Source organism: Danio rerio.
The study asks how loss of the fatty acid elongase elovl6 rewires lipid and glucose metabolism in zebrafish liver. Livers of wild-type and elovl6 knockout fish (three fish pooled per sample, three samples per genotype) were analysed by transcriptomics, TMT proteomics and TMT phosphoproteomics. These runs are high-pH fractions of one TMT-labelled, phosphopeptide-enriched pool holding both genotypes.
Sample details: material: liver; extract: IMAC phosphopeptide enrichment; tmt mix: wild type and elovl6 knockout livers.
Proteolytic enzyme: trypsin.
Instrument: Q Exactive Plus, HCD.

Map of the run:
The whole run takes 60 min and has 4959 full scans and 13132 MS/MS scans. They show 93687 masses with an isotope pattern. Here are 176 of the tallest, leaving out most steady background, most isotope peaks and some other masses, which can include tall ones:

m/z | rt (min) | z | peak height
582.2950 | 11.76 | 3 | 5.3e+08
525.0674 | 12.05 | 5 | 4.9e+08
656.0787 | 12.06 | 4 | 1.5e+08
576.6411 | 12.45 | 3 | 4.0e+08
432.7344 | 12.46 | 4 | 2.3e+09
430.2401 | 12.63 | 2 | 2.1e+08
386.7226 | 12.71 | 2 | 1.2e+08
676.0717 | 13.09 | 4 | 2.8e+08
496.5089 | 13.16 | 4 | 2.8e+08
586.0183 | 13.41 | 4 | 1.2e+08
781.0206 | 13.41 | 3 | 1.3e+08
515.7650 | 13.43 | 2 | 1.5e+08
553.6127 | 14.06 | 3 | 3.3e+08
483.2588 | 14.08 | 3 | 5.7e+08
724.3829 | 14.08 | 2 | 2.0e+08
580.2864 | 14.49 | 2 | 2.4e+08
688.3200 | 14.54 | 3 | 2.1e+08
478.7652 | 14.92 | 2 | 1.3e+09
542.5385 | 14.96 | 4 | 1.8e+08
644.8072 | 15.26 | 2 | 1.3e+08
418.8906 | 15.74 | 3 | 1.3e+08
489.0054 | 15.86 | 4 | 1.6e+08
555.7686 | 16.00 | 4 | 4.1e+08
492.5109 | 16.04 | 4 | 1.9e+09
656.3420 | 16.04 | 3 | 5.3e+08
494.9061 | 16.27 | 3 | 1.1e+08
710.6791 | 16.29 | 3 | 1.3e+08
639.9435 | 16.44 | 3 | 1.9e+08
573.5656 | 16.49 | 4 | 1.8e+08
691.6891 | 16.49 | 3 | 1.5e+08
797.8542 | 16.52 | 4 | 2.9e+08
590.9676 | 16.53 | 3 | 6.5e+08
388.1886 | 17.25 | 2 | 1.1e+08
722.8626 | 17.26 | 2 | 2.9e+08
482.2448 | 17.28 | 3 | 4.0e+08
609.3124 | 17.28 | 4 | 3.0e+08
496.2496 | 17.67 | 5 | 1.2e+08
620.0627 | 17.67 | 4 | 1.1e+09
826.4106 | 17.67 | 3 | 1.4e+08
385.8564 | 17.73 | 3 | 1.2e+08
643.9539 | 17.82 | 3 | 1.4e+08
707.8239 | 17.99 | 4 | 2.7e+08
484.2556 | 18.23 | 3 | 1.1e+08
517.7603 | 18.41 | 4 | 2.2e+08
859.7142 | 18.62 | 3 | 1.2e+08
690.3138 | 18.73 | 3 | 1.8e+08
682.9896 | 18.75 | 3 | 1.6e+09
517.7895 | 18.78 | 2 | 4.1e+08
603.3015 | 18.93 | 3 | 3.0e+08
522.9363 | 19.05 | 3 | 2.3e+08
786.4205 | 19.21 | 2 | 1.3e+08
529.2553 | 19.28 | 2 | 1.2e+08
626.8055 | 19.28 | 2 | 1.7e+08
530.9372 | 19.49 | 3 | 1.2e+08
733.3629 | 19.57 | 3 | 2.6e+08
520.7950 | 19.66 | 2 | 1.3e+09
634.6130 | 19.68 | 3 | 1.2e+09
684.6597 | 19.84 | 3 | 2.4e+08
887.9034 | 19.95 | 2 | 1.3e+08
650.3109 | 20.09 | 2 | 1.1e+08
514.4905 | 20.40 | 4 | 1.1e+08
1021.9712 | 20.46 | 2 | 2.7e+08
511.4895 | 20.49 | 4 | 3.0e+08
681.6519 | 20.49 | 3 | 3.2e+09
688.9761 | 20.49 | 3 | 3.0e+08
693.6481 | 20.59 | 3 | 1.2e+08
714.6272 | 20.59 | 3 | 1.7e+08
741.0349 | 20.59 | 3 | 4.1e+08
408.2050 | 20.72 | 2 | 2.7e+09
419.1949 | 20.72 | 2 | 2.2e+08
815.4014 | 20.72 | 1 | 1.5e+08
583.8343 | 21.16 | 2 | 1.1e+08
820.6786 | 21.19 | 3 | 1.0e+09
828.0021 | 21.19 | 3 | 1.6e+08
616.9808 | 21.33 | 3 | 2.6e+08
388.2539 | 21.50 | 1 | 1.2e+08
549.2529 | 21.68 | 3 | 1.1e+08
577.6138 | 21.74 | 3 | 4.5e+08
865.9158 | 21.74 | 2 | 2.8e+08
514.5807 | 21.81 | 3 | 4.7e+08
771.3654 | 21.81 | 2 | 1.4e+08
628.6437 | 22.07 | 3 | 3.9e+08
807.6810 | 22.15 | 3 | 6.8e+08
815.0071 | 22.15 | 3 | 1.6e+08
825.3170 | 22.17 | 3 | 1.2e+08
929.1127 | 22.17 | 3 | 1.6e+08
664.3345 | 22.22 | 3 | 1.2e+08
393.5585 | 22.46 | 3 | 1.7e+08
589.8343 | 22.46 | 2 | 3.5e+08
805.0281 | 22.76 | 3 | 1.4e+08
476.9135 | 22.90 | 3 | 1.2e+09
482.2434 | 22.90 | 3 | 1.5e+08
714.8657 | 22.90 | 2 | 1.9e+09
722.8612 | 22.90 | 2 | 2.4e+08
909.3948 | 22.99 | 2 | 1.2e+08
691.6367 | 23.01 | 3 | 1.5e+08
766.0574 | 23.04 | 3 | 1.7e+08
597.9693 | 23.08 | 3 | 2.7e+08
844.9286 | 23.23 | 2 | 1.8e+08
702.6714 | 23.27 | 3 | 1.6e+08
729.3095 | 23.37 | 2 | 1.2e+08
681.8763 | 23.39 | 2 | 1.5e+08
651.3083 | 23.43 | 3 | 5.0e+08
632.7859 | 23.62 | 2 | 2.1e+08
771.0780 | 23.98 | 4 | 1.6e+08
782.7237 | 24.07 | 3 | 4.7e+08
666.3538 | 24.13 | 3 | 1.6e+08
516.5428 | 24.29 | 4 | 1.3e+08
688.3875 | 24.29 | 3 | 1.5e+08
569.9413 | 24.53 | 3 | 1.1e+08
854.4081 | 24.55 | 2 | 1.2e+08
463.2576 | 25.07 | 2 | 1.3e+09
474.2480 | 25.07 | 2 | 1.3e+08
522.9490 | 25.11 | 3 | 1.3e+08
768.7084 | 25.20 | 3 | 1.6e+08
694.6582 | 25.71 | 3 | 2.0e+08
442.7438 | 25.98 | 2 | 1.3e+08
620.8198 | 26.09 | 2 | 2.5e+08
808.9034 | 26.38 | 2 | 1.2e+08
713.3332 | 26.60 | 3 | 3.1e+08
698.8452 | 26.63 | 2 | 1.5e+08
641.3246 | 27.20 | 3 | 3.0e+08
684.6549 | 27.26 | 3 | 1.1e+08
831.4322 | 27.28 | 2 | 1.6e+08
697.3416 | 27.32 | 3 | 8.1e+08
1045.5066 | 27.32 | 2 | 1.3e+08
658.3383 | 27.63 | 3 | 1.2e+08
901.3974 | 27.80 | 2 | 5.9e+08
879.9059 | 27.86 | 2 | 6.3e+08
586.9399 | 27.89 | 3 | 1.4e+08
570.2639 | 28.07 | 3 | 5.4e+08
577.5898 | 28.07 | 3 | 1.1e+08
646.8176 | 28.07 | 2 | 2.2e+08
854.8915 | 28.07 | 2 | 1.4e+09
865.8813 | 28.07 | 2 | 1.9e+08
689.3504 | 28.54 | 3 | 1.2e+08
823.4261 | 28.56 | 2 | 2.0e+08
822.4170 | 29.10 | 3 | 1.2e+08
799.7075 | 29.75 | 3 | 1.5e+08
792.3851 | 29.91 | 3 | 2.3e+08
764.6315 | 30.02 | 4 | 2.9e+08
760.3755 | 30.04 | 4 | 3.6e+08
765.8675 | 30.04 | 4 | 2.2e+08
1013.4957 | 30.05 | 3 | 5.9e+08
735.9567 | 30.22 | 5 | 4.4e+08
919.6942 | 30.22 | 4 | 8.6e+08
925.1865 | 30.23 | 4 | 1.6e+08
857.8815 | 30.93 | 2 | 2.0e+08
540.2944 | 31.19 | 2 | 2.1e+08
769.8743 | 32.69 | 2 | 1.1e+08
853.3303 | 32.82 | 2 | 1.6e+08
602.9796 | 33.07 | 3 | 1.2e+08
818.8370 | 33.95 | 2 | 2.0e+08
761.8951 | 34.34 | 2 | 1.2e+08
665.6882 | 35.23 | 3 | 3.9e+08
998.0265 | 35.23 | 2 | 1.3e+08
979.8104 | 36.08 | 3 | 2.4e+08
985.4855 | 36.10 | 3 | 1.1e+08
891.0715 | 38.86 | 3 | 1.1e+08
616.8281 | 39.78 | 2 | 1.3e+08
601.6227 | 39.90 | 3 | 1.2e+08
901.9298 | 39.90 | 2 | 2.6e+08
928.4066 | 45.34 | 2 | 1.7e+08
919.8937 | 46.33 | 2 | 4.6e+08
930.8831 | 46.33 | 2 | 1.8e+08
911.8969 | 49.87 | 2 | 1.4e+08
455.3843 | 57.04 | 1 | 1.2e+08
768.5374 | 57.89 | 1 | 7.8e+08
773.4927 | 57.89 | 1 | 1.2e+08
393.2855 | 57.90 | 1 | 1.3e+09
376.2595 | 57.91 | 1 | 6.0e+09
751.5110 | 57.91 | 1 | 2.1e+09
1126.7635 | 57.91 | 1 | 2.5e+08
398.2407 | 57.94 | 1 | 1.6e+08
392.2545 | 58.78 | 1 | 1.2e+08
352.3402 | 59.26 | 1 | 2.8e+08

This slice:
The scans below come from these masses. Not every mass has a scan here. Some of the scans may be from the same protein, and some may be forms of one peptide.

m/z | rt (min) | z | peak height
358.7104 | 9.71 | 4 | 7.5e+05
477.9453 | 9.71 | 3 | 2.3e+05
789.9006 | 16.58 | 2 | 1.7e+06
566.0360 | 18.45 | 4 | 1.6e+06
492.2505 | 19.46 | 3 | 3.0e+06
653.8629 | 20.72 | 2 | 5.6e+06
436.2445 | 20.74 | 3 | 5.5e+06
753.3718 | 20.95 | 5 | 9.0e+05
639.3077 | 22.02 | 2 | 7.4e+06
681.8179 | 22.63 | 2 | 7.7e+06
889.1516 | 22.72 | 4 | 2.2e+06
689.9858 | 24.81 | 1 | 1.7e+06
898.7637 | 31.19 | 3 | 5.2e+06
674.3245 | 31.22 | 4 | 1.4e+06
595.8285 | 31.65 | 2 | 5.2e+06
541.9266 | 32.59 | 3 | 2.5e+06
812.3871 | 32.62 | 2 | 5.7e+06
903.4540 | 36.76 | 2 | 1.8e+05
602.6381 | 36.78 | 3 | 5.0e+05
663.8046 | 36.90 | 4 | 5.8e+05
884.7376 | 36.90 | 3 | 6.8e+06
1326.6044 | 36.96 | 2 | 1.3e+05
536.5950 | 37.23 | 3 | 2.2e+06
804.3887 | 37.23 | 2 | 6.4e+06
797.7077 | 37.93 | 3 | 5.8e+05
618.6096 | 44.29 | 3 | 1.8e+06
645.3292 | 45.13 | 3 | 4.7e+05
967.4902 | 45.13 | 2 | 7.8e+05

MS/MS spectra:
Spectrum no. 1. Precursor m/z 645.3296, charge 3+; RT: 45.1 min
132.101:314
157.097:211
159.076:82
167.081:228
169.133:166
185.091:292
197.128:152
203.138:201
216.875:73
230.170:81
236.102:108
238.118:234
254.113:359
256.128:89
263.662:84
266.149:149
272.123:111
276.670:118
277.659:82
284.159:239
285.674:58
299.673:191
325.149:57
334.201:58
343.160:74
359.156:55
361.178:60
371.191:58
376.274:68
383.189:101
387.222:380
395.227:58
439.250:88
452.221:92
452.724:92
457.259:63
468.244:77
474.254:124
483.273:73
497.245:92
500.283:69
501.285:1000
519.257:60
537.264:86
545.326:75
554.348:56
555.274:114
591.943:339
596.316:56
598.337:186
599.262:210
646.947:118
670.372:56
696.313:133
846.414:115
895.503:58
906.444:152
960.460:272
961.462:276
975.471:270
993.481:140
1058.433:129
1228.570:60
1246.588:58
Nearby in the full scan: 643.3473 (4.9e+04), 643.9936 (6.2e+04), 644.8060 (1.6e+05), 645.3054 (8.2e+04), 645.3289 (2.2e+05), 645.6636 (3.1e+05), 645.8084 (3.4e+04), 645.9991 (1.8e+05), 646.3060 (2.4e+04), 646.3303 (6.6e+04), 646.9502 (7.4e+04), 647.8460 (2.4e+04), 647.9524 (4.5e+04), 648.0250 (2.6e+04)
Sequences that fit: {"[TMT6plex]-STT[Phospho]PPLSPSSPVSPSAL": "70%", "[TMT6plex]-ST[Phospho]TPPLSPSSPVSPSAL": "25%", "[TMT6plex]-S[Phospho]TTPPLSPSSPVSPSAL": "5%"}
The peaks do not settle the modification site.
Fragment matches for the leading candidate: 132.101 -> y1+ | 203.138 -> y2+ | 230.170 -> whole tag | 238.118 -> internal PSA-H2O | 254.113 -> internal SPS-H2O | 256.128 -> internal PSA | 266.149 -> internal SPV-H2O | 272.123 -> internal SPS | 284.159 -> internal SPV | 343.160 -> internal SPSA | 359.156 -> internal SPSS | 371.191 -> internal SSPV | 387.222 -> y4+ | 395.227 -> internal PPLS | 468.244 -> internal PSSPV | 474.254 -> y5+ | 501.285 -> b3-H3PO4+ | 555.274 -> internal PSSPVS | 598.337 -> b4-H3PO4+ | 599.262 -> b3+ | 670.372 -> y7+ | 696.313 -> b4+ | 895.503 -> b7-H3PO4+ | 906.444 -> b6+ | 975.471 -> b7-H2O+ | 993.481 -> b7+ | 1246.588 -> b10-H2O+

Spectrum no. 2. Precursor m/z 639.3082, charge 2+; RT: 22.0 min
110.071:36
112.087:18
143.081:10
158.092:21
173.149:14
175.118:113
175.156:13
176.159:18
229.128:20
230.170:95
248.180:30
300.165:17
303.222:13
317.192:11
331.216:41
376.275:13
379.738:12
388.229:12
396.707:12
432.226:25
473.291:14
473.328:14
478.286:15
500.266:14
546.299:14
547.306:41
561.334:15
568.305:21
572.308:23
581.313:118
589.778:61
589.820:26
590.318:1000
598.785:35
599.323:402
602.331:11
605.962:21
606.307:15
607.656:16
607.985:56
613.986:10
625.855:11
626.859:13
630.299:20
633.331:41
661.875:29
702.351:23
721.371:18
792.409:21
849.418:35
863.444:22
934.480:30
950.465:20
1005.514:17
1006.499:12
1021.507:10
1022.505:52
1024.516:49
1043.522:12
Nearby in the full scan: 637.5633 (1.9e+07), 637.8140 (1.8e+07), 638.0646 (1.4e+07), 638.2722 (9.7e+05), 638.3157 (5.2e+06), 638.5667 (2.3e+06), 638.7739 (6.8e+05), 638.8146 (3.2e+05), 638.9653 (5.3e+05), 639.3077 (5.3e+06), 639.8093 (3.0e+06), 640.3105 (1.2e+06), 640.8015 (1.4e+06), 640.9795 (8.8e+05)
Sequences that fit: {"[TMT6plex]-TFS[Phospho]SSAAAAR": "99%"}
Fragment matches: 112.087 -> R-NH3 immonium | 143.081 -> internal AA | 158.092 -> y1-NH3+ | 175.118 -> y1+ | 229.128 -> y2-NH3+ | 230.170 -> whole tag | 300.165 -> y3-NH3+ | 303.222 -> a1+ | 317.192 -> y3+ | 331.216 -> b1+ | 388.229 -> y4+ | 478.286 -> b2+ | 546.299 -> y6+ | 547.306 -> b3-H3PO4+ | 590.318 -> precursor-H3PO4++ | 630.299 -> precursor-H2O++ | 633.331 -> y7+ | 702.351 -> y8-H3PO4+ | 721.371 -> b5-H3PO4+ | 792.409 -> b6-H3PO4+ | 849.418 -> y9-H3PO4+ | 863.444 -> b7-H3PO4+ | 934.480 -> b8-H3PO4+ | 1005.514 -> b9-H3PO4+

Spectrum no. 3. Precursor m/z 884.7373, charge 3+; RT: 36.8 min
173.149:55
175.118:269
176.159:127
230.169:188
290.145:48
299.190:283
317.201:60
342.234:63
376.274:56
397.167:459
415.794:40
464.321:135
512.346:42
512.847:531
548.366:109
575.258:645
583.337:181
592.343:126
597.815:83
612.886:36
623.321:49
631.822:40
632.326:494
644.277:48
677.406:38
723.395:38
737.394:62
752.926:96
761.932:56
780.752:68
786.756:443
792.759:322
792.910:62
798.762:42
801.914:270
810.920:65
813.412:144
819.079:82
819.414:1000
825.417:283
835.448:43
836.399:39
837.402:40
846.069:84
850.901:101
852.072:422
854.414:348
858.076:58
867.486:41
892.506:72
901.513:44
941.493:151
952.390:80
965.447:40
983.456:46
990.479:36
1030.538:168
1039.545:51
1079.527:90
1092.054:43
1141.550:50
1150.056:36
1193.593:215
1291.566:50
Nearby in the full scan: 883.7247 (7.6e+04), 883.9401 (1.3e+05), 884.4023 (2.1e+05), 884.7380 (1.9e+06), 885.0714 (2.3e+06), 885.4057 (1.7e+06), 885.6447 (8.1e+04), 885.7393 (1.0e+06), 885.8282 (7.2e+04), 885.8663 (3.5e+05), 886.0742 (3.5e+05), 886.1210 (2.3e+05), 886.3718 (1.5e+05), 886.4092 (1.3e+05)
Sequences that fit: {"[TMT6plex]-S[Phospho]PQSQK[TMT6plex]S[Phospho]PLEPIS[Phospho]PGMDR": "95%"}
Fragment matches: 175.118 -> y1+ | 230.169 -> whole tag | 290.145 -> y2+ | 397.167 -> b1+ | 575.258 -> y5+ | 597.815 -> b6++ | 632.326 -> b7-H3PO4++ | 644.277 -> y6-H3PO4+ | 737.394 -> b9-H3PO4++ | 801.914 -> b10-H3PO4++ | 850.901 -> b10++ | 852.072 -> precursor-H3PO4+++ | 854.414 -> y8-H3PO4+ | 952.390 -> y8+ | 983.456 -> y9-H3PO4+ | 990.479 -> b13-H3PO4++ | 1079.527 -> y17-H3PO4++ | 1193.593 -> y11-H3PO4+ | 1291.566 -> y11+

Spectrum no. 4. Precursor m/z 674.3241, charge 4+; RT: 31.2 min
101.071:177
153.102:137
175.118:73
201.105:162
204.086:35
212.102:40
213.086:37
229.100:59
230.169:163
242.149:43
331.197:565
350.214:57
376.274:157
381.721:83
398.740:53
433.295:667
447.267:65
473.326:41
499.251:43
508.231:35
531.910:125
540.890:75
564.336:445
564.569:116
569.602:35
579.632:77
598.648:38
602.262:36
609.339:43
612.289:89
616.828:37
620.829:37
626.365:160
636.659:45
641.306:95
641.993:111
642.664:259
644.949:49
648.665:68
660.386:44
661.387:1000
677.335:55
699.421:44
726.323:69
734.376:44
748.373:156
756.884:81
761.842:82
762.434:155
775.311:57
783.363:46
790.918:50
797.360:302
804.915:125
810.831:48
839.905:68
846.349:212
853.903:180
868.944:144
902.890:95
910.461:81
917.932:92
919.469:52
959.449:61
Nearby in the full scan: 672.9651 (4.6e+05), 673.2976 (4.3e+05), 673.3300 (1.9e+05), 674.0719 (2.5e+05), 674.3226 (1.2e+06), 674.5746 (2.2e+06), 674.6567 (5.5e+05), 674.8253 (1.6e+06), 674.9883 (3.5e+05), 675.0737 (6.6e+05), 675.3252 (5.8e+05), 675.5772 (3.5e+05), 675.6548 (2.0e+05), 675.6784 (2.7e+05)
Sequences that fit: {"[TMT6plex]-NS[Phospho]RSS[Phospho]IDREDAALQTPMGK[TMT6plex]": "35%", "[TMT6plex]-NS[Phospho]RS[Phospho]SIDREDAALQTPMGK[TMT6plex]": "35%", "[TMT6plex]-NSRS[Phospho]S[Phospho]IDREDAALQTPMGK[TMT6plex]": "30%"}
The peaks do not settle the modification site.
Fragment matches for the leading candidate: 101.071 -> Q immonium | 201.105 -> internal PM-CO | 229.100 -> internal PM | 230.169 -> whole tag | 242.149 -> internal LQ | 331.197 -> y4++ | 376.274 -> y1+ | 381.721 -> y5++ | 433.295 -> y2+ | 540.890 -> b11+++ | 564.336 -> y3+ | 564.569 -> b12+++ | 602.262 -> b13+++ | 644.949 -> b14+++ | 661.387 -> y4+ | 726.323 -> b10-H3PO4++ | 761.842 -> b11-H3PO4++ | 762.434 -> y5+ | 775.311 -> b10++ | 797.360 -> b12-H3PO4++ | 810.831 -> b11++ | 846.349 -> b12++ | 853.903 -> b13-H3PO4++ | 902.890 -> b13++ | 917.932 -> b14-H3PO4++

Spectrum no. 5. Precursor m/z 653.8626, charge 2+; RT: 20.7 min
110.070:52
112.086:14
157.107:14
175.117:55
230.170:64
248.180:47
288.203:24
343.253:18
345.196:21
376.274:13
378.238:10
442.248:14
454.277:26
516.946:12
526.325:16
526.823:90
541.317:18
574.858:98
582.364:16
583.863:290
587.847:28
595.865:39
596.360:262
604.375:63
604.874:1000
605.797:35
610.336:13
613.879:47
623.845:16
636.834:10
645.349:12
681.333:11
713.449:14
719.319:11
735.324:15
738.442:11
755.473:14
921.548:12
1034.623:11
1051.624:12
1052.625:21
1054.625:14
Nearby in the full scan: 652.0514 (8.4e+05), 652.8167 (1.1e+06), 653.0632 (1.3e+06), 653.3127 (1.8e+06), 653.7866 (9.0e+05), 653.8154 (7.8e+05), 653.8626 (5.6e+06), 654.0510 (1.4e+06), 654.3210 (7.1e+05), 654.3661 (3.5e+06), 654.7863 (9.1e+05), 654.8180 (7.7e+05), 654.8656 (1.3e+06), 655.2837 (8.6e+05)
Sequences that fit: {"[TMT6plex]-LQQRPS[Phospho]LR": "60%"}
Fragment matches: 112.086 -> R-NH3 immonium | 157.107 -> y1-H2O+ | 175.117 -> y1+ | 230.170 -> whole tag | 288.203 -> y2+ | 343.253 -> b1+ | 378.238 -> b4++ | 454.277 -> y4-H3PO4+ | 604.874 -> precursor-H3PO4++ | 645.349 -> precursor-NH3++ | 738.442 -> b4-NH3+ | 755.473 -> b4+ | 921.548 -> b6-H3PO4+ | 1034.623 -> b7-H3PO4+

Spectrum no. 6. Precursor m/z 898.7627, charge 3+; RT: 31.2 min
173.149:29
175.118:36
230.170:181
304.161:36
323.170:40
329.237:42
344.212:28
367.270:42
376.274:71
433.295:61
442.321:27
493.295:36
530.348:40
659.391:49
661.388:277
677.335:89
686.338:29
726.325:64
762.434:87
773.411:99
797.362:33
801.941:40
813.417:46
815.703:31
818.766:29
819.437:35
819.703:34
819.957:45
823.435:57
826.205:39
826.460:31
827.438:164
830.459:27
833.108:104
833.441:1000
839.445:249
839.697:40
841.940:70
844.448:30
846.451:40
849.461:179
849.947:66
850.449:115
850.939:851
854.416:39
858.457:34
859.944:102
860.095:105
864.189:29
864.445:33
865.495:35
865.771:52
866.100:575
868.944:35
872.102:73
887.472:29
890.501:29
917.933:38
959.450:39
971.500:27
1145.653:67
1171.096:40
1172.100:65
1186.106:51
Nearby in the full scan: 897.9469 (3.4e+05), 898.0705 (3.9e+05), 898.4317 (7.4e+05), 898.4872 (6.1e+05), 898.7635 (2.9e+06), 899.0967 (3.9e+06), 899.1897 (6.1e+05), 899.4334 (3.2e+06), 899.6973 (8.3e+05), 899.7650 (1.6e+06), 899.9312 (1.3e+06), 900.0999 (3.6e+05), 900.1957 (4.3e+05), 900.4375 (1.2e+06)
Sequences that fit: {"[TMT6plex]-NS[Phospho]RSS[Phospho]IDREDAALQTPMGK[TMT6plex]": "45%", "[TMT6plex]-NS[Phospho]RS[Phospho]SIDREDAALQTPMGK[TMT6plex]": "30%", "[TMT6plex]-NSRS[Phospho]S[Phospho]IDREDAALQTPMGK[TMT6plex]": "20%"}
The peaks do not settle the modification site.
Fragment matches for the leading candidate: 230.170 -> whole tag | 344.212 -> b1+ | 376.274 -> y1+ | 433.295 -> y2+ | 661.388 -> y4+ | 726.325 -> b10-H3PO4++ | 762.434 -> y5+ | 773.411 -> y12++ | 797.362 -> b12-H3PO4++ | 866.100 -> precursor-H3PO4+++ | 887.472 -> y14++ | 890.501 -> y6+ | 917.933 -> b14-H3PO4++ | 1145.653 -> y9+

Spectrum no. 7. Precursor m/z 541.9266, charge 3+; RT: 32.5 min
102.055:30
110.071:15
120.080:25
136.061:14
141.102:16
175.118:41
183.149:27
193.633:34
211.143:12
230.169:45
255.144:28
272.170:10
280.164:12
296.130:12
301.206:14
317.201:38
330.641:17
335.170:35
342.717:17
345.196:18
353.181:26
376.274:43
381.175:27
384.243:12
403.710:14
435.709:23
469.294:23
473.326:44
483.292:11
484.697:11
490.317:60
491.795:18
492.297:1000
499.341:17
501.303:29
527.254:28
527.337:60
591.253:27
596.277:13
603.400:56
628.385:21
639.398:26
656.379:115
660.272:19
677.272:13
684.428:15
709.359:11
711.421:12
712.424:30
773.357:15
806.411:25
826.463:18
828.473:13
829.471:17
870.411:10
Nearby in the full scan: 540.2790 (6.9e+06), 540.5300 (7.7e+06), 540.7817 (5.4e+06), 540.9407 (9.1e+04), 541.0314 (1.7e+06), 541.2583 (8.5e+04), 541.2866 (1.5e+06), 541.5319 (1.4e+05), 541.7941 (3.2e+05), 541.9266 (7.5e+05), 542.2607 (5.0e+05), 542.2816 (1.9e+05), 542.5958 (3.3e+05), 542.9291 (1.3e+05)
Sequences that fit: {"[TMT6plex]-SPLEPIS[Phospho]PGM[Oxidation]DR": "99%"}
Fragment matches: 102.055 -> E immonium | 175.118 -> y1+ | 230.169 -> whole tag | 296.130 -> y5++ | 317.201 -> b1+ | 330.641 -> y6-H3PO4++ | 435.709 -> y8-H3PO4++ | 484.697 -> y8++ | 499.341 -> a3+ | 527.254 -> y5-CH4SO+ | 527.337 -> b3+ | 591.253 -> y5+ | 628.385 -> a4+ | 656.379 -> b4+ | 660.272 -> y6-H3PO4+ | 773.357 -> y7-H3PO4+ | 870.411 -> y8-H3PO4+

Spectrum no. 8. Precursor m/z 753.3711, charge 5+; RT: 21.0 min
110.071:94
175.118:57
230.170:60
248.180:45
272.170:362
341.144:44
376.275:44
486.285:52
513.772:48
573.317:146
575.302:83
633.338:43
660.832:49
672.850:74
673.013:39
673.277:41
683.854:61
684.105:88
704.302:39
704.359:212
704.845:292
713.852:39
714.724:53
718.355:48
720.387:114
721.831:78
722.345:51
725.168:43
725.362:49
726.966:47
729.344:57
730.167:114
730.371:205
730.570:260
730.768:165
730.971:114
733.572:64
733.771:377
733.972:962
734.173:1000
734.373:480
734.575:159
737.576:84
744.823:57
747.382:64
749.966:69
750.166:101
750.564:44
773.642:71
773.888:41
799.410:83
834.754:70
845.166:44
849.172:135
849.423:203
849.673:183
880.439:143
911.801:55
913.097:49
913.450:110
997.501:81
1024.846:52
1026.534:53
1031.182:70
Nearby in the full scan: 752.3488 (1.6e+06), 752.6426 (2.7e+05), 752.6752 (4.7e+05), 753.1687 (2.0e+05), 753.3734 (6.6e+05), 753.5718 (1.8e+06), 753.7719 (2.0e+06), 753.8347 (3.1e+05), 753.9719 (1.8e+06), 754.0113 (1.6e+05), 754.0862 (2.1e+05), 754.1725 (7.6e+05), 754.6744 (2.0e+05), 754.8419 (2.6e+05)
Sequences that fit: {"[TMT6plex]-QQSPENLHTSRPQPDLK[TMT6plex]DSDQETPHS[Phospho]PR": "90%"}
Fragment matches: 110.071 -> H immonium | 175.118 -> y1+ | 230.170 -> whole tag | 272.170 -> y2+ | 486.285 -> b2+ | 573.317 -> b3+ | 575.302 -> y5-H3PO4+ | 673.277 -> y5+ | 733.771 -> precursor-H3PO4^5 | 733.972 -> precursor-H3PO4^5 M+1 | 734.173 -> precursor-H3PO4^5 M+2 | 734.373 -> precursor-H3PO4^5 M+3 | 749.966 -> precursor-NH3^5 | 750.166 -> precursor-NH3^5 M+1 | 799.410 -> b5+ | 913.097 -> y21+++ | 913.450 -> b6+ | 1026.534 -> b7+

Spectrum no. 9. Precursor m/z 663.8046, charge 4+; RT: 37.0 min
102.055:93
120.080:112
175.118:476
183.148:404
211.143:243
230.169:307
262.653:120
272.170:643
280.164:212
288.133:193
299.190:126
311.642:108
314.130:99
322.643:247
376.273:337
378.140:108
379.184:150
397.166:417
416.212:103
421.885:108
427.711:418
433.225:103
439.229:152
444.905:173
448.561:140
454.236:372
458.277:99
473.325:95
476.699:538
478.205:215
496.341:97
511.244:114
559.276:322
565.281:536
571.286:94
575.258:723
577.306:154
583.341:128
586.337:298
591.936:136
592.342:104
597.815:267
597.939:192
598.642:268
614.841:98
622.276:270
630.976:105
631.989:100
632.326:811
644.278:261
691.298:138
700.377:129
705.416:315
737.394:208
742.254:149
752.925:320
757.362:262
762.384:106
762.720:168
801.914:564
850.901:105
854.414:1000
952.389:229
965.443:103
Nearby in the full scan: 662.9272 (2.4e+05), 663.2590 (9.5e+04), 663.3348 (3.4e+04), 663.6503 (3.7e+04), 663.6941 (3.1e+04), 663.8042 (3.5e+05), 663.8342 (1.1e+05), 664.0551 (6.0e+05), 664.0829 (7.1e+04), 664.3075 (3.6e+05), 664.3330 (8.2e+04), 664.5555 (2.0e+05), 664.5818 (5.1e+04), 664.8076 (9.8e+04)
Same neutral mass as scan 3, in a different charge state and at about the same time. Recurring here: that scan's b1+, b6++, b10++, y1+, y5+ and y8+.
Sequences that fit: {"[TMT6plex]-S[Phospho]PQSQK[TMT6plex]S[Phospho]PLEPIS[Phospho]PGMDR": "90%", "[TMT6plex]-S[Phospho]PQS[Phospho]QK[TMT6plex]SPLEPIS[Phospho]PGMDR": "10%"}
The peaks do not settle the modification site.
Fragment matches for the leading candidate: 102.055 -> E immonium | 175.118 -> y1+ | 183.148 -> internal PL-CO | 211.143 -> internal PL | 230.169 -> whole tag | 288.133 -> y5++ | 322.643 -> y6-H3PO4++ | 378.140 -> internal S[Phospho]PL | 379.184 -> y7-H3PO4++ | 397.166 -> b1+ | 427.711 -> y8-H3PO4++ | 476.699 -> y8++ | 478.205 -> y4+ | 575.258 -> y5+ | 597.815 -> b6++ | 622.276 -> b3+ | 632.326 -> b7-H3PO4++ | 644.278 -> y6-H3PO4+ | 691.298 -> b4-H2O+ | 737.394 -> b9-H3PO4++ | 742.254 -> y6+ | 757.362 -> y7-H3PO4+ | 801.914 -> b10-H3PO4++ | 850.901 -> b10++ | 854.414 -> y8-H3PO4+ | 952.389 -> y8+

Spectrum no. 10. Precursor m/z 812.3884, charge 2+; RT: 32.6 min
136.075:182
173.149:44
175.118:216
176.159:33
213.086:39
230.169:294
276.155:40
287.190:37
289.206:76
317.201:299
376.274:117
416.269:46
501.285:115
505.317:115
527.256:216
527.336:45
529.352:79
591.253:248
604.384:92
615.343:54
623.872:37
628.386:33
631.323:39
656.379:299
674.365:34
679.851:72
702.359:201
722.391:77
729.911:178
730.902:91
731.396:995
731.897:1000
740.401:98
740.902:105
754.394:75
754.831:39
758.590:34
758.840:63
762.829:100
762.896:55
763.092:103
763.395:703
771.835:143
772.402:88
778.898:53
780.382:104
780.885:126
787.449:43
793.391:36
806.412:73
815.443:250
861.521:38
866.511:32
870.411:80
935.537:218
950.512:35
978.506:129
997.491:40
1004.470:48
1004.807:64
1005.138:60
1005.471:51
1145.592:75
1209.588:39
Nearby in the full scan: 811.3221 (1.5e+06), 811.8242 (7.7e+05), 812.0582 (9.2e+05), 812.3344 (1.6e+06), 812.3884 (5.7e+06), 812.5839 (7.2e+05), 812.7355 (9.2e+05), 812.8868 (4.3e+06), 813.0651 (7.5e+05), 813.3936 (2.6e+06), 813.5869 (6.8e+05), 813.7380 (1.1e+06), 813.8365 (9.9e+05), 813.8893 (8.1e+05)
Same neutral mass as scan 7, in a different charge state and at about the same time. Shared peaks include that scan's b1+, b3+, b4+, y1+ and y5+.
Sequences that fit: {"[TMT6plex]-SPLEPIS[Phospho]PGM[Oxidation]DR": "99%"}
Fragment matches: 175.118 -> y1+ | 230.169 -> whole tag | 289.206 -> a1+ | 317.201 -> b1+ | 527.256 -> y5-CH4SO+ | 527.336 -> b3+ | 591.253 -> y5+ | 628.386 -> a4+ | 656.379 -> b4+ | 763.395 -> precursor-H3PO4++ | 780.382 -> precursor-CH4SO++ | 780.885 -> precursor-CH4SO++ M+1 | 866.511 -> b6+ | 870.411 -> y8-H3PO4+ | 935.537 -> b7-H3PO4+ | 1209.588 -> y11-H3PO4+

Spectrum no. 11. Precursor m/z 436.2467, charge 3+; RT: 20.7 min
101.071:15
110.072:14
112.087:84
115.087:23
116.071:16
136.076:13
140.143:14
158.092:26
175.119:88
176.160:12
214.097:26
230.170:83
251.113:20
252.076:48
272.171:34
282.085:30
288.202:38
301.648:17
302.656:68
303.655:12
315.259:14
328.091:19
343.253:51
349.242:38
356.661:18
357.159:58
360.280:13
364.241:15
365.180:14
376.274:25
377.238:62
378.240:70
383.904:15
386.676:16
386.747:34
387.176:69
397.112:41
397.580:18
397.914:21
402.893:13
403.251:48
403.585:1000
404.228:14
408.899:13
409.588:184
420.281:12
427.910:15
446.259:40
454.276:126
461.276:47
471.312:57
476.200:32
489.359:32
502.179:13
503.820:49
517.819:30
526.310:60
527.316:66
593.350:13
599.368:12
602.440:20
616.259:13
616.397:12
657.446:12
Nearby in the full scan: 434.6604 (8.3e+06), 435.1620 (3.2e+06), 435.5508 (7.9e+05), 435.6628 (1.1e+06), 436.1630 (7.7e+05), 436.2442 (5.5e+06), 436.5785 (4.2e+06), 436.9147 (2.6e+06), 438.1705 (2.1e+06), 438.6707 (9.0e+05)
Sequences that fit: {"[TMT6plex]-LQQRPS[Phospho]LR": "60%"}
Fragment matches: 101.071 -> Q immonium | 112.087 -> R-NH3 immonium | 158.092 -> y1-NH3+ | 175.119 -> y1+ | 230.170 -> whole tag | 288.202 -> y2+ | 315.259 -> a1+ | 343.253 -> b1+ | 378.240 -> b4++ | 403.585 -> precursor-H3PO4+++ | 454.276 -> y4-H3PO4+ | 461.276 -> b6-H3PO4++ | 471.312 -> b2+ | 517.819 -> b7-H3PO4++ | 599.368 -> b3+

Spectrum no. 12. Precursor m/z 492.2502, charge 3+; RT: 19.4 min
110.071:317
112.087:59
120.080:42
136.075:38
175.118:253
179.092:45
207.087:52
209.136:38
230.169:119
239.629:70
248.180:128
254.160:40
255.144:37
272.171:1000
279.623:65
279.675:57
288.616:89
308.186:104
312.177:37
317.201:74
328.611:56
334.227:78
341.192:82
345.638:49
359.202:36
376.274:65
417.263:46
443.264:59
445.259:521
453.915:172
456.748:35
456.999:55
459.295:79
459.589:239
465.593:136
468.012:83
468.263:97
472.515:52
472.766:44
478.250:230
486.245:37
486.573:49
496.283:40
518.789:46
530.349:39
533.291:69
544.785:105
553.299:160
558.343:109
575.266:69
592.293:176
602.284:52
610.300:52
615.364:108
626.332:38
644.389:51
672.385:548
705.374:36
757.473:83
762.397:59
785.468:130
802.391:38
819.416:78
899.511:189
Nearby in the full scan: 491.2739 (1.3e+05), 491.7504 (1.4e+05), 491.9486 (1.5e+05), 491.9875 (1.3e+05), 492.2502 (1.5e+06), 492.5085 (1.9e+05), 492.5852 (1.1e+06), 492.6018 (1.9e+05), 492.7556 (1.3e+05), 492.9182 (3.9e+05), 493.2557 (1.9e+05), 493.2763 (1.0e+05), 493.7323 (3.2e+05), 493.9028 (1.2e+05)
Sequences that fit: {"[TMT6plex]-SQLGGLNHS[Phospho]PR": "99%"}
Fragment matches: 110.071 -> H immonium | 112.087 -> R-NH3 immonium | 175.118 -> y1+ | 230.169 -> whole tag | 239.629 -> y4-H3PO4++ | 254.160 -> y2-H2O+ | 255.144 -> y2-NH3+ | 272.171 -> y2+ | 288.616 -> y4++ | 317.201 -> b1+ | 341.192 -> y3-H3PO4+ | 345.638 -> y5++ | 417.263 -> a2+ | 445.259 -> b2+ | 459.589 -> precursor-H3PO4+++ | 478.250 -> y4-H3PO4+ | 486.245 -> precursor-H2O+++ | 486.573 -> precursor-NH3+++ | 518.789 -> b8++ | 530.349 -> a3+ | 553.299 -> b9-H3PO4++ | 558.343 -> b3+ | 592.293 -> y5-H3PO4+ | 602.284 -> b9++ | 615.364 -> b4+ | 644.389 -> a5+ | 672.385 -> b5+ | 705.374 -> y6-H3PO4+ | 757.473 -> a6+ | 762.397 -> y7-H3PO4+ | 785.468 -> b6+ | 819.416 -> y8-H3PO4+ | 899.511 -> b7+

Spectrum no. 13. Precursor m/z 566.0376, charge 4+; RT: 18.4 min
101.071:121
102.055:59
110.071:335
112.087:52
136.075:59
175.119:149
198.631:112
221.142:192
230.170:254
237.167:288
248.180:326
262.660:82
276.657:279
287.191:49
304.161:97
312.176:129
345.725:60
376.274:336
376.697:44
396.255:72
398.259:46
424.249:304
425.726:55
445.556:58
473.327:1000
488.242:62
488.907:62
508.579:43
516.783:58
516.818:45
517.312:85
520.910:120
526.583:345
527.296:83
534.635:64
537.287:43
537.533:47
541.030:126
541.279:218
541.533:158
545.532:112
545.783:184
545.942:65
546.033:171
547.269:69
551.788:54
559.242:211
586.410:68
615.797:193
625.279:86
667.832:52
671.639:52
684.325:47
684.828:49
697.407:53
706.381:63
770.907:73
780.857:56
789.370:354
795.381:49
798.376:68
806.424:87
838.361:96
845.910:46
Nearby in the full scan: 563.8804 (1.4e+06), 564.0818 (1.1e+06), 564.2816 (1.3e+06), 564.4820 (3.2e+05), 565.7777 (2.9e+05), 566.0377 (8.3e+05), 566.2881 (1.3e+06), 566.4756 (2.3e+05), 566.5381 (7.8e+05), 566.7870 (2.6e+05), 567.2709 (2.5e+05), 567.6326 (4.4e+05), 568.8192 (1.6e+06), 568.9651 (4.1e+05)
Sequences that fit: {"[TMT6plex]-GHQAEGHRYS[Phospho]QDLPK[TMT6plex]": "99%"}
Fragment matches: 101.071 -> Q immonium | 102.055 -> E immonium | 110.071 -> H immonium | 112.087 -> R-NH3 immonium | 136.075 -> Y immonium | 230.170 -> whole tag | 237.167 -> y2++ | 276.657 -> b3++ | 287.191 -> b1+ | 312.176 -> b4++ | 376.274 -> y1+ | 376.697 -> b5++ | 396.255 -> a2+ | 424.249 -> b2+ | 473.327 -> y2+ | 551.788 -> b8++ | 559.242 -> b12+++ | 586.410 -> y3+ | 667.832 -> b10-H3PO4++ | 706.381 -> y10-H3PO4++ | 770.907 -> y11-H3PO4++ | 789.370 -> b12-H3PO4++ | 806.424 -> y12-H3PO4++ | 838.361 -> b12++ | 845.910 -> b13-H3PO4++

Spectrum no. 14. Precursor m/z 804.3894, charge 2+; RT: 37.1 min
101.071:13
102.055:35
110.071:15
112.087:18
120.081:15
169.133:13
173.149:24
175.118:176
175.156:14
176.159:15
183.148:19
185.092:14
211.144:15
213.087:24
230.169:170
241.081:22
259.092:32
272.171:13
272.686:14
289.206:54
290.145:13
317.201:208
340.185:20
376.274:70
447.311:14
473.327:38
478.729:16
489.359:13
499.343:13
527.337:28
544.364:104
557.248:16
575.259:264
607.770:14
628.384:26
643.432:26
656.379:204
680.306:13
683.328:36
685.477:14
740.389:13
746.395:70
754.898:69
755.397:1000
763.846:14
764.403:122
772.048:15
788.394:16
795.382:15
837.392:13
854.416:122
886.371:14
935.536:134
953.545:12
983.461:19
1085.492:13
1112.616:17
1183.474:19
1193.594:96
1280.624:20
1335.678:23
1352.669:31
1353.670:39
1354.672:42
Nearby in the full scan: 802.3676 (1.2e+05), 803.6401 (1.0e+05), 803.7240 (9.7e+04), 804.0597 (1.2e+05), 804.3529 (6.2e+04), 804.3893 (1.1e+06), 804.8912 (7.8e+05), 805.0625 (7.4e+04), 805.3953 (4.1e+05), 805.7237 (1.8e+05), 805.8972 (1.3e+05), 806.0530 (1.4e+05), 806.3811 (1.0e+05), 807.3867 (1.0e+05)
Against scan 7, the neutral mass is about 15.99 Da lighter. Recurring here: that scan's b1+, b3+, b4+ and y1+. Moved by the same mass: scan 7's y5+ to 575.259.
Sequences that fit: {"[TMT6plex]-SPLEPIS[Phospho]PGMDR": "99%"}
Fragment matches: 102.055 -> E immonium | 112.087 -> R-NH3 immonium | 175.118 -> y1+ | 183.148 -> internal PL-CO | 211.144 -> internal PL | 230.169 -> whole tag | 289.206 -> a1+ | 290.145 -> y2+ | 317.201 -> b1+ | 340.185 -> internal PLE | 499.343 -> a3+ | 527.337 -> b3+ | 557.248 -> y5-H2O+ | 575.259 -> y5+ | 628.384 -> a4+ | 656.379 -> b4+ | 755.397 -> precursor-H3PO4++ | 795.382 -> precursor-H2O++ | 854.416 -> y8-H3PO4+ | 935.536 -> b7-H3PO4+ | 983.461 -> y9-H3PO4+ | 1193.594 -> y11-H3PO4+ | 1335.678 -> b11-H3PO4+

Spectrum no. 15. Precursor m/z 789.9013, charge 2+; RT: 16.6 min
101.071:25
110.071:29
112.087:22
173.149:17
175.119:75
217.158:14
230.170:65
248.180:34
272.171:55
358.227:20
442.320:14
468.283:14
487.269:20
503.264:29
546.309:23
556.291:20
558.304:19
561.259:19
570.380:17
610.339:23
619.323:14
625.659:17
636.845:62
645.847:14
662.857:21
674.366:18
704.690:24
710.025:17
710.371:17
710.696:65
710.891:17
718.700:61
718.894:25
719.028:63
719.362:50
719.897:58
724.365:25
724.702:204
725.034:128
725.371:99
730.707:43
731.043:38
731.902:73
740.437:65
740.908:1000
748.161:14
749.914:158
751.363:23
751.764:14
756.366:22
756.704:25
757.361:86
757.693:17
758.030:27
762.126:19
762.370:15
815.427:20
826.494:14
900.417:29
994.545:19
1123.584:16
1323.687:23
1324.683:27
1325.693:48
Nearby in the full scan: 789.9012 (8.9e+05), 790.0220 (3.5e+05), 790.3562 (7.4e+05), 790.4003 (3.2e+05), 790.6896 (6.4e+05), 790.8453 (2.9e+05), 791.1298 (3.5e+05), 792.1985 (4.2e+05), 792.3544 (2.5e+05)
Sequences that fit: {"[TMT6plex]-QES[Phospho]YTK[TMT6plex]ER": "70%", "[TMT6plex]-QESYT[Phospho]K[TMT6plex]ER": "5%"}
The peaks do not settle the modification site.
Fragment matches for the leading candidate: 101.071 -> Q immonium | 112.087 -> R-NH3 immonium | 175.119 -> y1+ | 230.170 -> whole tag | 358.227 -> b1+ | 487.269 -> b2+ | 556.291 -> b3-H3PO4+ | 719.362 -> b4-H3PO4+ | 740.908 -> precursor-H3PO4++ | 994.545 -> y6-H3PO4+ | 1123.584 -> y7-H3PO4+

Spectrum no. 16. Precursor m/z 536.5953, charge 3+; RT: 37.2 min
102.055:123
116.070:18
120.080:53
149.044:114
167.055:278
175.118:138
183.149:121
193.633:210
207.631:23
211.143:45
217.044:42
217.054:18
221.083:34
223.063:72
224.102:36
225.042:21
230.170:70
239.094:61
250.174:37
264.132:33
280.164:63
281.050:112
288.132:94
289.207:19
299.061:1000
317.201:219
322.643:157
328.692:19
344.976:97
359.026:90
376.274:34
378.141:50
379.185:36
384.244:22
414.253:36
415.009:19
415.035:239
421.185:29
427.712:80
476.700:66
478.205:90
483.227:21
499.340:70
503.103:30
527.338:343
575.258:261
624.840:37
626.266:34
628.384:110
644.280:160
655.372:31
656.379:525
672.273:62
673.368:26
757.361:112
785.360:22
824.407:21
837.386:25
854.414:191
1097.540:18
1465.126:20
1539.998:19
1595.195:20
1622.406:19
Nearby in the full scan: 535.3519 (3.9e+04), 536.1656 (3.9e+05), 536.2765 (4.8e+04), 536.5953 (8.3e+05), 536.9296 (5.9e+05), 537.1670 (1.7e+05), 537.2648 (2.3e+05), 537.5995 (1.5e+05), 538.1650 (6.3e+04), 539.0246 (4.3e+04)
Same neutral mass as scan 14, in a different charge state and at about the same time. Shared peaks include scan 14's b1+, b3+, b4+, y1+ and y5+.
Sequences that fit: {"[TMT6plex]-SPLEPIS[Phospho]PGMDR": "99%"}
Fragment matches: 102.055 -> E immonium | 175.118 -> y1+ | 183.149 -> internal PL-CO | 211.143 -> internal PL | 230.170 -> whole tag | 288.132 -> y5++ | 289.207 -> a1+ | 317.201 -> b1+ | 322.643 -> y6-H3PO4++ | 378.141 -> internal PIS[Phospho] | 379.185 -> y7-H3PO4++ | 414.253 -> b2+ | 421.185 -> y3+ | 427.712 -> y8-H3PO4++ | 476.700 -> y8++ | 478.205 -> y4+ | 499.340 -> a3+ | 527.338 -> b3+ | 575.258 -> y5+ | 628.384 -> a4+ | 644.280 -> y6-H3PO4+ | 656.379 -> b4+ | 757.361 -> y7-H3PO4+ | 854.414 -> y8-H3PO4+

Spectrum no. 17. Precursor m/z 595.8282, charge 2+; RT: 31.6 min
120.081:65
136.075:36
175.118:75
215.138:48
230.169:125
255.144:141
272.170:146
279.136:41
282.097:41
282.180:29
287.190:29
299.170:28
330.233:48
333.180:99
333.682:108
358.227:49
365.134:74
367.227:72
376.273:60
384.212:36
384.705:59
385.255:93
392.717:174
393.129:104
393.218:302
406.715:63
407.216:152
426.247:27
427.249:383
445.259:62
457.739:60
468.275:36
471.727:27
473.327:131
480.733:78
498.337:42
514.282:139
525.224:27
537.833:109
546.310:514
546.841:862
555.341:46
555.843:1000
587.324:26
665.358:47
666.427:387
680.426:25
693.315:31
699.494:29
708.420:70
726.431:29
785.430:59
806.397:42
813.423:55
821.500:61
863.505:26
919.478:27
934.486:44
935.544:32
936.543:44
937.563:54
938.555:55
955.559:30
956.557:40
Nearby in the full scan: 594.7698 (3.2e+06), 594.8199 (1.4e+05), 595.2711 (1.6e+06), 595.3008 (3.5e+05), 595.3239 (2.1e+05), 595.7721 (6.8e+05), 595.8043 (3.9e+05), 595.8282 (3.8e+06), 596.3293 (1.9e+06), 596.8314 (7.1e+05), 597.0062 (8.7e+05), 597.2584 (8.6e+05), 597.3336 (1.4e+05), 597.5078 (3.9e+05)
Sequences that fit: {"[TMT6plex]-GAS[Phospho]PALLPR": "99%"}
Fragment matches: 175.118 -> y1+ | 230.169 -> whole tag | 255.144 -> y2-NH3+ | 272.170 -> y2+ | 282.180 -> internal PAL | 287.190 -> b1+ | 330.233 -> a2+ | 358.227 -> b2+ | 385.255 -> y3+ | 427.249 -> b3-H3PO4+ | 498.337 -> y4+ | 525.224 -> b3+ | 546.841 -> precursor-H3PO4++ | 666.427 -> y6+ | 693.315 -> b5+ | 708.420 -> b6-H3PO4+ | 806.397 -> b6+ | 821.500 -> b7-H3PO4+ | 919.478 -> b7+

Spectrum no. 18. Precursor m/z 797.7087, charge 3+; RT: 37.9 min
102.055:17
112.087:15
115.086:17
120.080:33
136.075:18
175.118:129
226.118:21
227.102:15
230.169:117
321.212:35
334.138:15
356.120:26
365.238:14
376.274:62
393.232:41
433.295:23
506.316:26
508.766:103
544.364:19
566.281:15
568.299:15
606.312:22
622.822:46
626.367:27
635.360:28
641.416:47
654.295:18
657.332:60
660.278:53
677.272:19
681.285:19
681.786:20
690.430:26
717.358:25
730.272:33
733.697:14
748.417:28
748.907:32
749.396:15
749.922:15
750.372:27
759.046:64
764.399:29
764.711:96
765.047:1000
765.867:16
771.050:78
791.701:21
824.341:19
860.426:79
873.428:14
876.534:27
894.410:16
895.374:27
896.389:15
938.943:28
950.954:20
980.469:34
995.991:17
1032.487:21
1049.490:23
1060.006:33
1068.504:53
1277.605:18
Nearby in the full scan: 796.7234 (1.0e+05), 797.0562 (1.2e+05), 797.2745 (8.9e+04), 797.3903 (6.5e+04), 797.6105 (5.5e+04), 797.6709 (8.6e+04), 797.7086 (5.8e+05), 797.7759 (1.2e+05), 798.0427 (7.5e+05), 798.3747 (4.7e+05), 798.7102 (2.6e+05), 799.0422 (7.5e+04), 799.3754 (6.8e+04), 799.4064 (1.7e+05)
Sequences that fit: {"[TMT6plex]-YIEETDS[Phospho]LDRPQSMLER": "99%"}
Fragment matches: 102.055 -> E immonium | 112.087 -> R-NH3 immonium | 136.075 -> Y immonium | 175.118 -> y1+ | 226.118 -> internal PQ | 230.169 -> whole tag | 365.238 -> a1+ | 393.232 -> b1+ | 506.316 -> b2+ | 508.766 -> y8++ | 566.281 -> y9++ | 622.822 -> y10++ | 635.360 -> b3+ | 657.332 -> y11-H3PO4++ | 717.358 -> b10-H3PO4++ | 764.399 -> b4+ | 765.047 -> precursor-H3PO4+++ | 791.701 -> precursor-H2O+++ | 860.426 -> y7+ | 873.428 -> b13-H3PO4++ | 894.410 -> y15-H3PO4++ | 938.943 -> b14-H3PO4++ | 950.954 -> y16-H3PO4++ | 980.469 -> b6+ | 1049.490 -> b7-H3PO4+ | 1060.006 -> b16-H3PO4++ | 1277.605 -> b9-H3PO4+

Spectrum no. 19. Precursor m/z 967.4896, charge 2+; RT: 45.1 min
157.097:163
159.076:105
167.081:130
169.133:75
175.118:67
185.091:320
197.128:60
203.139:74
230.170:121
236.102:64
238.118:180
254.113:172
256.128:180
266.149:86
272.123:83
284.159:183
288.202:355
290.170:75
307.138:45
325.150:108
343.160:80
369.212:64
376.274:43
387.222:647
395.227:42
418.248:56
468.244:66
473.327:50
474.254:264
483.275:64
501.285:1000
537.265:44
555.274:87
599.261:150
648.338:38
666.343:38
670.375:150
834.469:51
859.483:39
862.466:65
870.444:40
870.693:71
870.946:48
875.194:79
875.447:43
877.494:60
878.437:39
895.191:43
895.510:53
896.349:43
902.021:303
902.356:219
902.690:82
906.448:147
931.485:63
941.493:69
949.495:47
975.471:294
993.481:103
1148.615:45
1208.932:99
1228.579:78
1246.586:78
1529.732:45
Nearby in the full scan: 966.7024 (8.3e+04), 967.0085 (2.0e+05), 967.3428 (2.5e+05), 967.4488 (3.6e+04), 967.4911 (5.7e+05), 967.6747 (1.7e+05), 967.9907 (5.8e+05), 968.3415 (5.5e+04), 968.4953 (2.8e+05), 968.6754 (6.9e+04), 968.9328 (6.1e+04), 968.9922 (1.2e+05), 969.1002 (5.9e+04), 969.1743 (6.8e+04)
Sequences that fit: {"[TMT6plex]-STT[Phospho]PPLSPSSPVSPSAL": "98%"}
Fragment matches: 157.097 -> internal SP-CO | 159.076 -> internal SA | 167.081 -> internal SP-H2O | 169.133 -> internal PV-CO | 185.091 -> internal SP | 197.128 -> internal PV | 203.139 -> y2+ | 230.170 -> whole tag | 238.118 -> internal PSA-H2O | 254.113 -> internal SPS-H2O | 256.128 -> internal PSA | 266.149 -> internal SPV-H2O | 272.123 -> internal SPS | 284.159 -> internal SPV | 290.170 -> y3+ | 343.160 -> internal SPSA | 369.212 -> y4-H2O+ | 387.222 -> y4+ | 395.227 -> internal PPLS | 418.248 -> b2+ | 468.244 -> internal PSSPV | 474.254 -> y5+ | 501.285 -> b3-H3PO4+ | 555.274 -> internal PSSPVS | 599.261 -> b3+ | 670.375 -> y7+ | 895.510 -> b7-H3PO4+ | 906.448 -> b6+ | 941.493 -> y10+ | 975.471 -> b7-H2O+ | 993.481 -> b7+ | 1246.586 -> b10-H2O+ | 1529.732 -> b13-H2O+

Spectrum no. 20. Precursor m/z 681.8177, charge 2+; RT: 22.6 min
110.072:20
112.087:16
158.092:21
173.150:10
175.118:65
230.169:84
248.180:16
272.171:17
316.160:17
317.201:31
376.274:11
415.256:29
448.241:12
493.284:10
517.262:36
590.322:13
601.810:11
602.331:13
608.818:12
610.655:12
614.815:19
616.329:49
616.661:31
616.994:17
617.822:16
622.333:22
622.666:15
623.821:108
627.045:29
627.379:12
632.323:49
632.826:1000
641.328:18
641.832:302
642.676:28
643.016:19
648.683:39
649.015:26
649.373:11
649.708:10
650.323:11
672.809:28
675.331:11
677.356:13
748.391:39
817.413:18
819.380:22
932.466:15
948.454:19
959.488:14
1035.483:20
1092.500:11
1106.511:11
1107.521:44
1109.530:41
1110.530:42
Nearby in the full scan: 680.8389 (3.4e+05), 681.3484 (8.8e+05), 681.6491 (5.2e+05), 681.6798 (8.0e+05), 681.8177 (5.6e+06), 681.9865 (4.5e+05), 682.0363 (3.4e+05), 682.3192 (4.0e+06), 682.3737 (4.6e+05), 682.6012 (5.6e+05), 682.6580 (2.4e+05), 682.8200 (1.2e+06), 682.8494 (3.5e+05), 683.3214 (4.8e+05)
Sequences that fit: {"[TMT6plex]-SMS[Phospho]ASSGLGTR": "99%"}
Fragment matches: 112.087 -> R-NH3 immonium | 158.092 -> y1-NH3+ | 175.118 -> y1+ | 230.169 -> whole tag | 316.160 -> y3-NH3+ | 317.201 -> b1+ | 448.241 -> b2+ | 517.262 -> b3-H3PO4+ | 590.322 -> y6+ | 632.826 -> precursor-H3PO4++ | 672.809 -> precursor-H2O++ | 675.331 -> b5-H3PO4+ | 677.356 -> y7+ | 748.391 -> y8+ | 817.413 -> y9-H3PO4+ | 819.380 -> b7-H3PO4+ | 932.466 -> b8-H3PO4+ | 948.454 -> y10-H3PO4+

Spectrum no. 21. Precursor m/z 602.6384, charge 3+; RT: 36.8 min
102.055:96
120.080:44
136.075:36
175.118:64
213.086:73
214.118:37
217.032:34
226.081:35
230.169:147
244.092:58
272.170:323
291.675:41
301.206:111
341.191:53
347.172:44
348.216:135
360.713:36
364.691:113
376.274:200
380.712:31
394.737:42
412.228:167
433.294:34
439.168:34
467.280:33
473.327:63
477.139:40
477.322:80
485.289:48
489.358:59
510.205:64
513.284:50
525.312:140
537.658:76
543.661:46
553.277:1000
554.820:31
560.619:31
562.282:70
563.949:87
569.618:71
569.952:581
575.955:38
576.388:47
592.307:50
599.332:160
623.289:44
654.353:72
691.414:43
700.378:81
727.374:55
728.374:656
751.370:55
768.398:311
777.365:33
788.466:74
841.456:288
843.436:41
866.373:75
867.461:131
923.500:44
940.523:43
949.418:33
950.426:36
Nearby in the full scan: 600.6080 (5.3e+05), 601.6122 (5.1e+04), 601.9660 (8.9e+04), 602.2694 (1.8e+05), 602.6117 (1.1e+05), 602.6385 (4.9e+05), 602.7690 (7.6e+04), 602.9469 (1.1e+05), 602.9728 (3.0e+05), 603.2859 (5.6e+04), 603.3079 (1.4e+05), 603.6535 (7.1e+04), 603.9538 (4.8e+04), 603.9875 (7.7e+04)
Sequences that fit: {"[TMT6plex]-APSNELVNEIAS[Phospho]PR": "99%"}
Fragment matches: 102.055 -> E immonium | 175.118 -> y1+ | 214.118 -> internal VN | 226.081 -> internal NE-H2O | 230.169 -> whole tag | 244.092 -> internal NE | 272.170 -> y2+ | 301.206 -> b1+ | 341.191 -> y3-H3PO4+ | 412.228 -> y4-H3PO4+ | 439.168 -> y3+ | 467.280 -> b3-H2O+ | 485.289 -> b3+ | 510.205 -> y4+ | 525.312 -> y5-H3PO4+ | 599.332 -> b4+ | 623.289 -> y5+ | 654.353 -> y6-H3PO4+ | 700.378 -> a5+ | 728.374 -> b5+ | 768.398 -> y7-H3PO4+ | 841.456 -> b6+ | 866.373 -> y7+ | 867.461 -> y8-H3PO4+ | 923.500 -> b7-NH3+ | 940.523 -> b7+

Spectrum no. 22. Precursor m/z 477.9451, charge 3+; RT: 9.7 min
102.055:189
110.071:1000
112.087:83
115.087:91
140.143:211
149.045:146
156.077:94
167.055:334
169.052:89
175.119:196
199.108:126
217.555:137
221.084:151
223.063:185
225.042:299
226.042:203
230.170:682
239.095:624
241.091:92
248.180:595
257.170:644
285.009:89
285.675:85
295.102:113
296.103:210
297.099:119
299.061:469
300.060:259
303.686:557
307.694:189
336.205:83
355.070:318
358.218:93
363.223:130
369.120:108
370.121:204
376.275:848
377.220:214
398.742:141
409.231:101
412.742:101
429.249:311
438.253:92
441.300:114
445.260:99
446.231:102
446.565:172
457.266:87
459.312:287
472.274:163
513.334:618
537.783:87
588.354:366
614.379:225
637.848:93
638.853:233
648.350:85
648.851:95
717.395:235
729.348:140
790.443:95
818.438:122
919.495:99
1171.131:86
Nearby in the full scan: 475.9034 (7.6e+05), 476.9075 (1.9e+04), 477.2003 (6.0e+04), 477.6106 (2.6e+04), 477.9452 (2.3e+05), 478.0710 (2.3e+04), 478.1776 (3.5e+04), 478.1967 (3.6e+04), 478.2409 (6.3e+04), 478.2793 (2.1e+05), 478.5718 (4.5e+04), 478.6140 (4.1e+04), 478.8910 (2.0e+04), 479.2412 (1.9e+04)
Sequences that fit: {"K[TMT6plex]TEETTHK[TMT6plex]": "90%"}
Fragment matches: 102.055 -> E immonium | 110.071 -> H immonium | 230.170 -> whole tag | 257.170 -> y2++ | 285.675 -> b3-H2O++ | 307.694 -> y3++ | 358.218 -> y4++ | 376.275 -> y1+ | 441.300 -> b2-H2O+ | 459.312 -> b2+ | 513.334 -> y2+ | 537.783 -> y7++ | 588.354 -> b3+ | 614.379 -> y3+ | 717.395 -> b4+ | 790.443 -> a5+ | 818.438 -> b5+ | 919.495 -> b6+

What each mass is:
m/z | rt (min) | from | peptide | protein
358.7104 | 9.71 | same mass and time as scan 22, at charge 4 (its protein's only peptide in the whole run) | K[TMT6plex]TEETTHK[TMT6plex] | slc2a9l2 (rests on one peptide)
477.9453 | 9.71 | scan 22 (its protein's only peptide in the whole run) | K[TMT6plex]TEETTHK[TMT6plex] | slc2a9l2 (rests on one peptide)
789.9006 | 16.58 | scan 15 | [TMT6plex]-QES[Phospho]YTK[TMT6plex]ER (uncertain) | cep170ba, if the peptide is right
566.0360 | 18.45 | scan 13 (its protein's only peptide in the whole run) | [TMT6plex]-GHQAEGHRYS[Phospho]QDLPK[TMT6plex] | pop1 (rests on one peptide)
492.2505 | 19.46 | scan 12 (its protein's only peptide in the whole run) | [TMT6plex]-SQLGGLNHS[Phospho]PR | xrn1 (rests on one peptide)
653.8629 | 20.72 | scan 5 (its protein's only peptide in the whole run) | [TMT6plex]-LQQRPS[Phospho]LR (uncertain) | sh3d21, if the peptide is right (rests on one peptide)
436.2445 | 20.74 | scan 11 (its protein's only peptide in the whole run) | [TMT6plex]-LQQRPS[Phospho]LR (uncertain) | sh3d21, if the peptide is right (rests on one peptide)
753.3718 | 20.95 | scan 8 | [TMT6plex]-QQSPENLHTSRPQPDLK[TMT6plex]DSDQETPHS[Phospho]PR | esr2b
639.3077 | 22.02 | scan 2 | [TMT6plex]-TFS[Phospho]SSAAAAR | cep170ba
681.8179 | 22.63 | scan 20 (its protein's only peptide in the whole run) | [TMT6plex]-SMS[Phospho]ASSGLGTR | cdc42bpaa (rests on one peptide)
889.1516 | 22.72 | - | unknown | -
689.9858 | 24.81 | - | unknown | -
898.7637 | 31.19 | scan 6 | [TMT6plex]-NS[Phospho]RSS[Phospho]IDREDAALQTPMGK[TMT6plex] (site uncertain) | ptk2aa
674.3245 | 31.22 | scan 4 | [TMT6plex]-NS[Phospho]RSS[Phospho]IDREDAALQTPMGK[TMT6plex] (site uncertain) | ptk2aa
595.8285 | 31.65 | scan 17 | [TMT6plex]-GAS[Phospho]PALLPR | esr2b
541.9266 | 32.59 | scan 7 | [TMT6plex]-SPLEPIS[Phospho]PGM[Oxidation]DR | chd2
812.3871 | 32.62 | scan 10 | [TMT6plex]-SPLEPIS[Phospho]PGM[Oxidation]DR | chd2
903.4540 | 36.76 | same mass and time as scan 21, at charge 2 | [TMT6plex]-APSNELVNEIAS[Phospho]PR | chd2
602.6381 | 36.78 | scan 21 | [TMT6plex]-APSNELVNEIAS[Phospho]PR | chd2
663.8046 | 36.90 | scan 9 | [TMT6plex]-S[Phospho]PQSQK[TMT6plex]S[Phospho]PLEPIS[Phospho]PGMDR (site uncertain) | chd2
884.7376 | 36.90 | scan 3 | [TMT6plex]-S[Phospho]PQSQK[TMT6plex]S[Phospho]PLEPIS[Phospho]PGMDR | chd2
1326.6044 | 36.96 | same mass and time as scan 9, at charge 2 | [TMT6plex]-S[Phospho]PQSQK[TMT6plex]S[Phospho]PLEPIS[Phospho]PGMDR (site uncertain) | chd2
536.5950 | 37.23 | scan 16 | [TMT6plex]-SPLEPIS[Phospho]PGMDR | chd2
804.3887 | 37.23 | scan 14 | [TMT6plex]-SPLEPIS[Phospho]PGMDR | chd2
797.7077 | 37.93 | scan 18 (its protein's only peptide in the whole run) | [TMT6plex]-YIEETDS[Phospho]LDRPQSMLER | lss (rests on one peptide)
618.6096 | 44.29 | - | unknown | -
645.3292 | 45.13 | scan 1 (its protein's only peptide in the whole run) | [TMT6plex]-STT[Phospho]PPLSPSSPVSPSAL (site uncertain) | carhsp1 (rests on one peptide)
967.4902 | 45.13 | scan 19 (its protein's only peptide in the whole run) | [TMT6plex]-STT[Phospho]PPLSPSSPVSPSAL | carhsp1 (rests on one peptide)

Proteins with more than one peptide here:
- Scans 3, 7, 9, 10, 14, 16 and 21: 3 peptides of Chromodomain-helicase-DNA-binding protein 2 isoform X1 (chd2, A0A8M9PQC3). These scans cover residues 1357-1370 and 1783-1800 of its 1817 residues.
- Scans 8 and 17: 2 peptides of Estrogen receptor 2b isoform X1 (esr2b, A0AC58H097). These scans cover residues 19-27 and 552-579 of its 600 residues.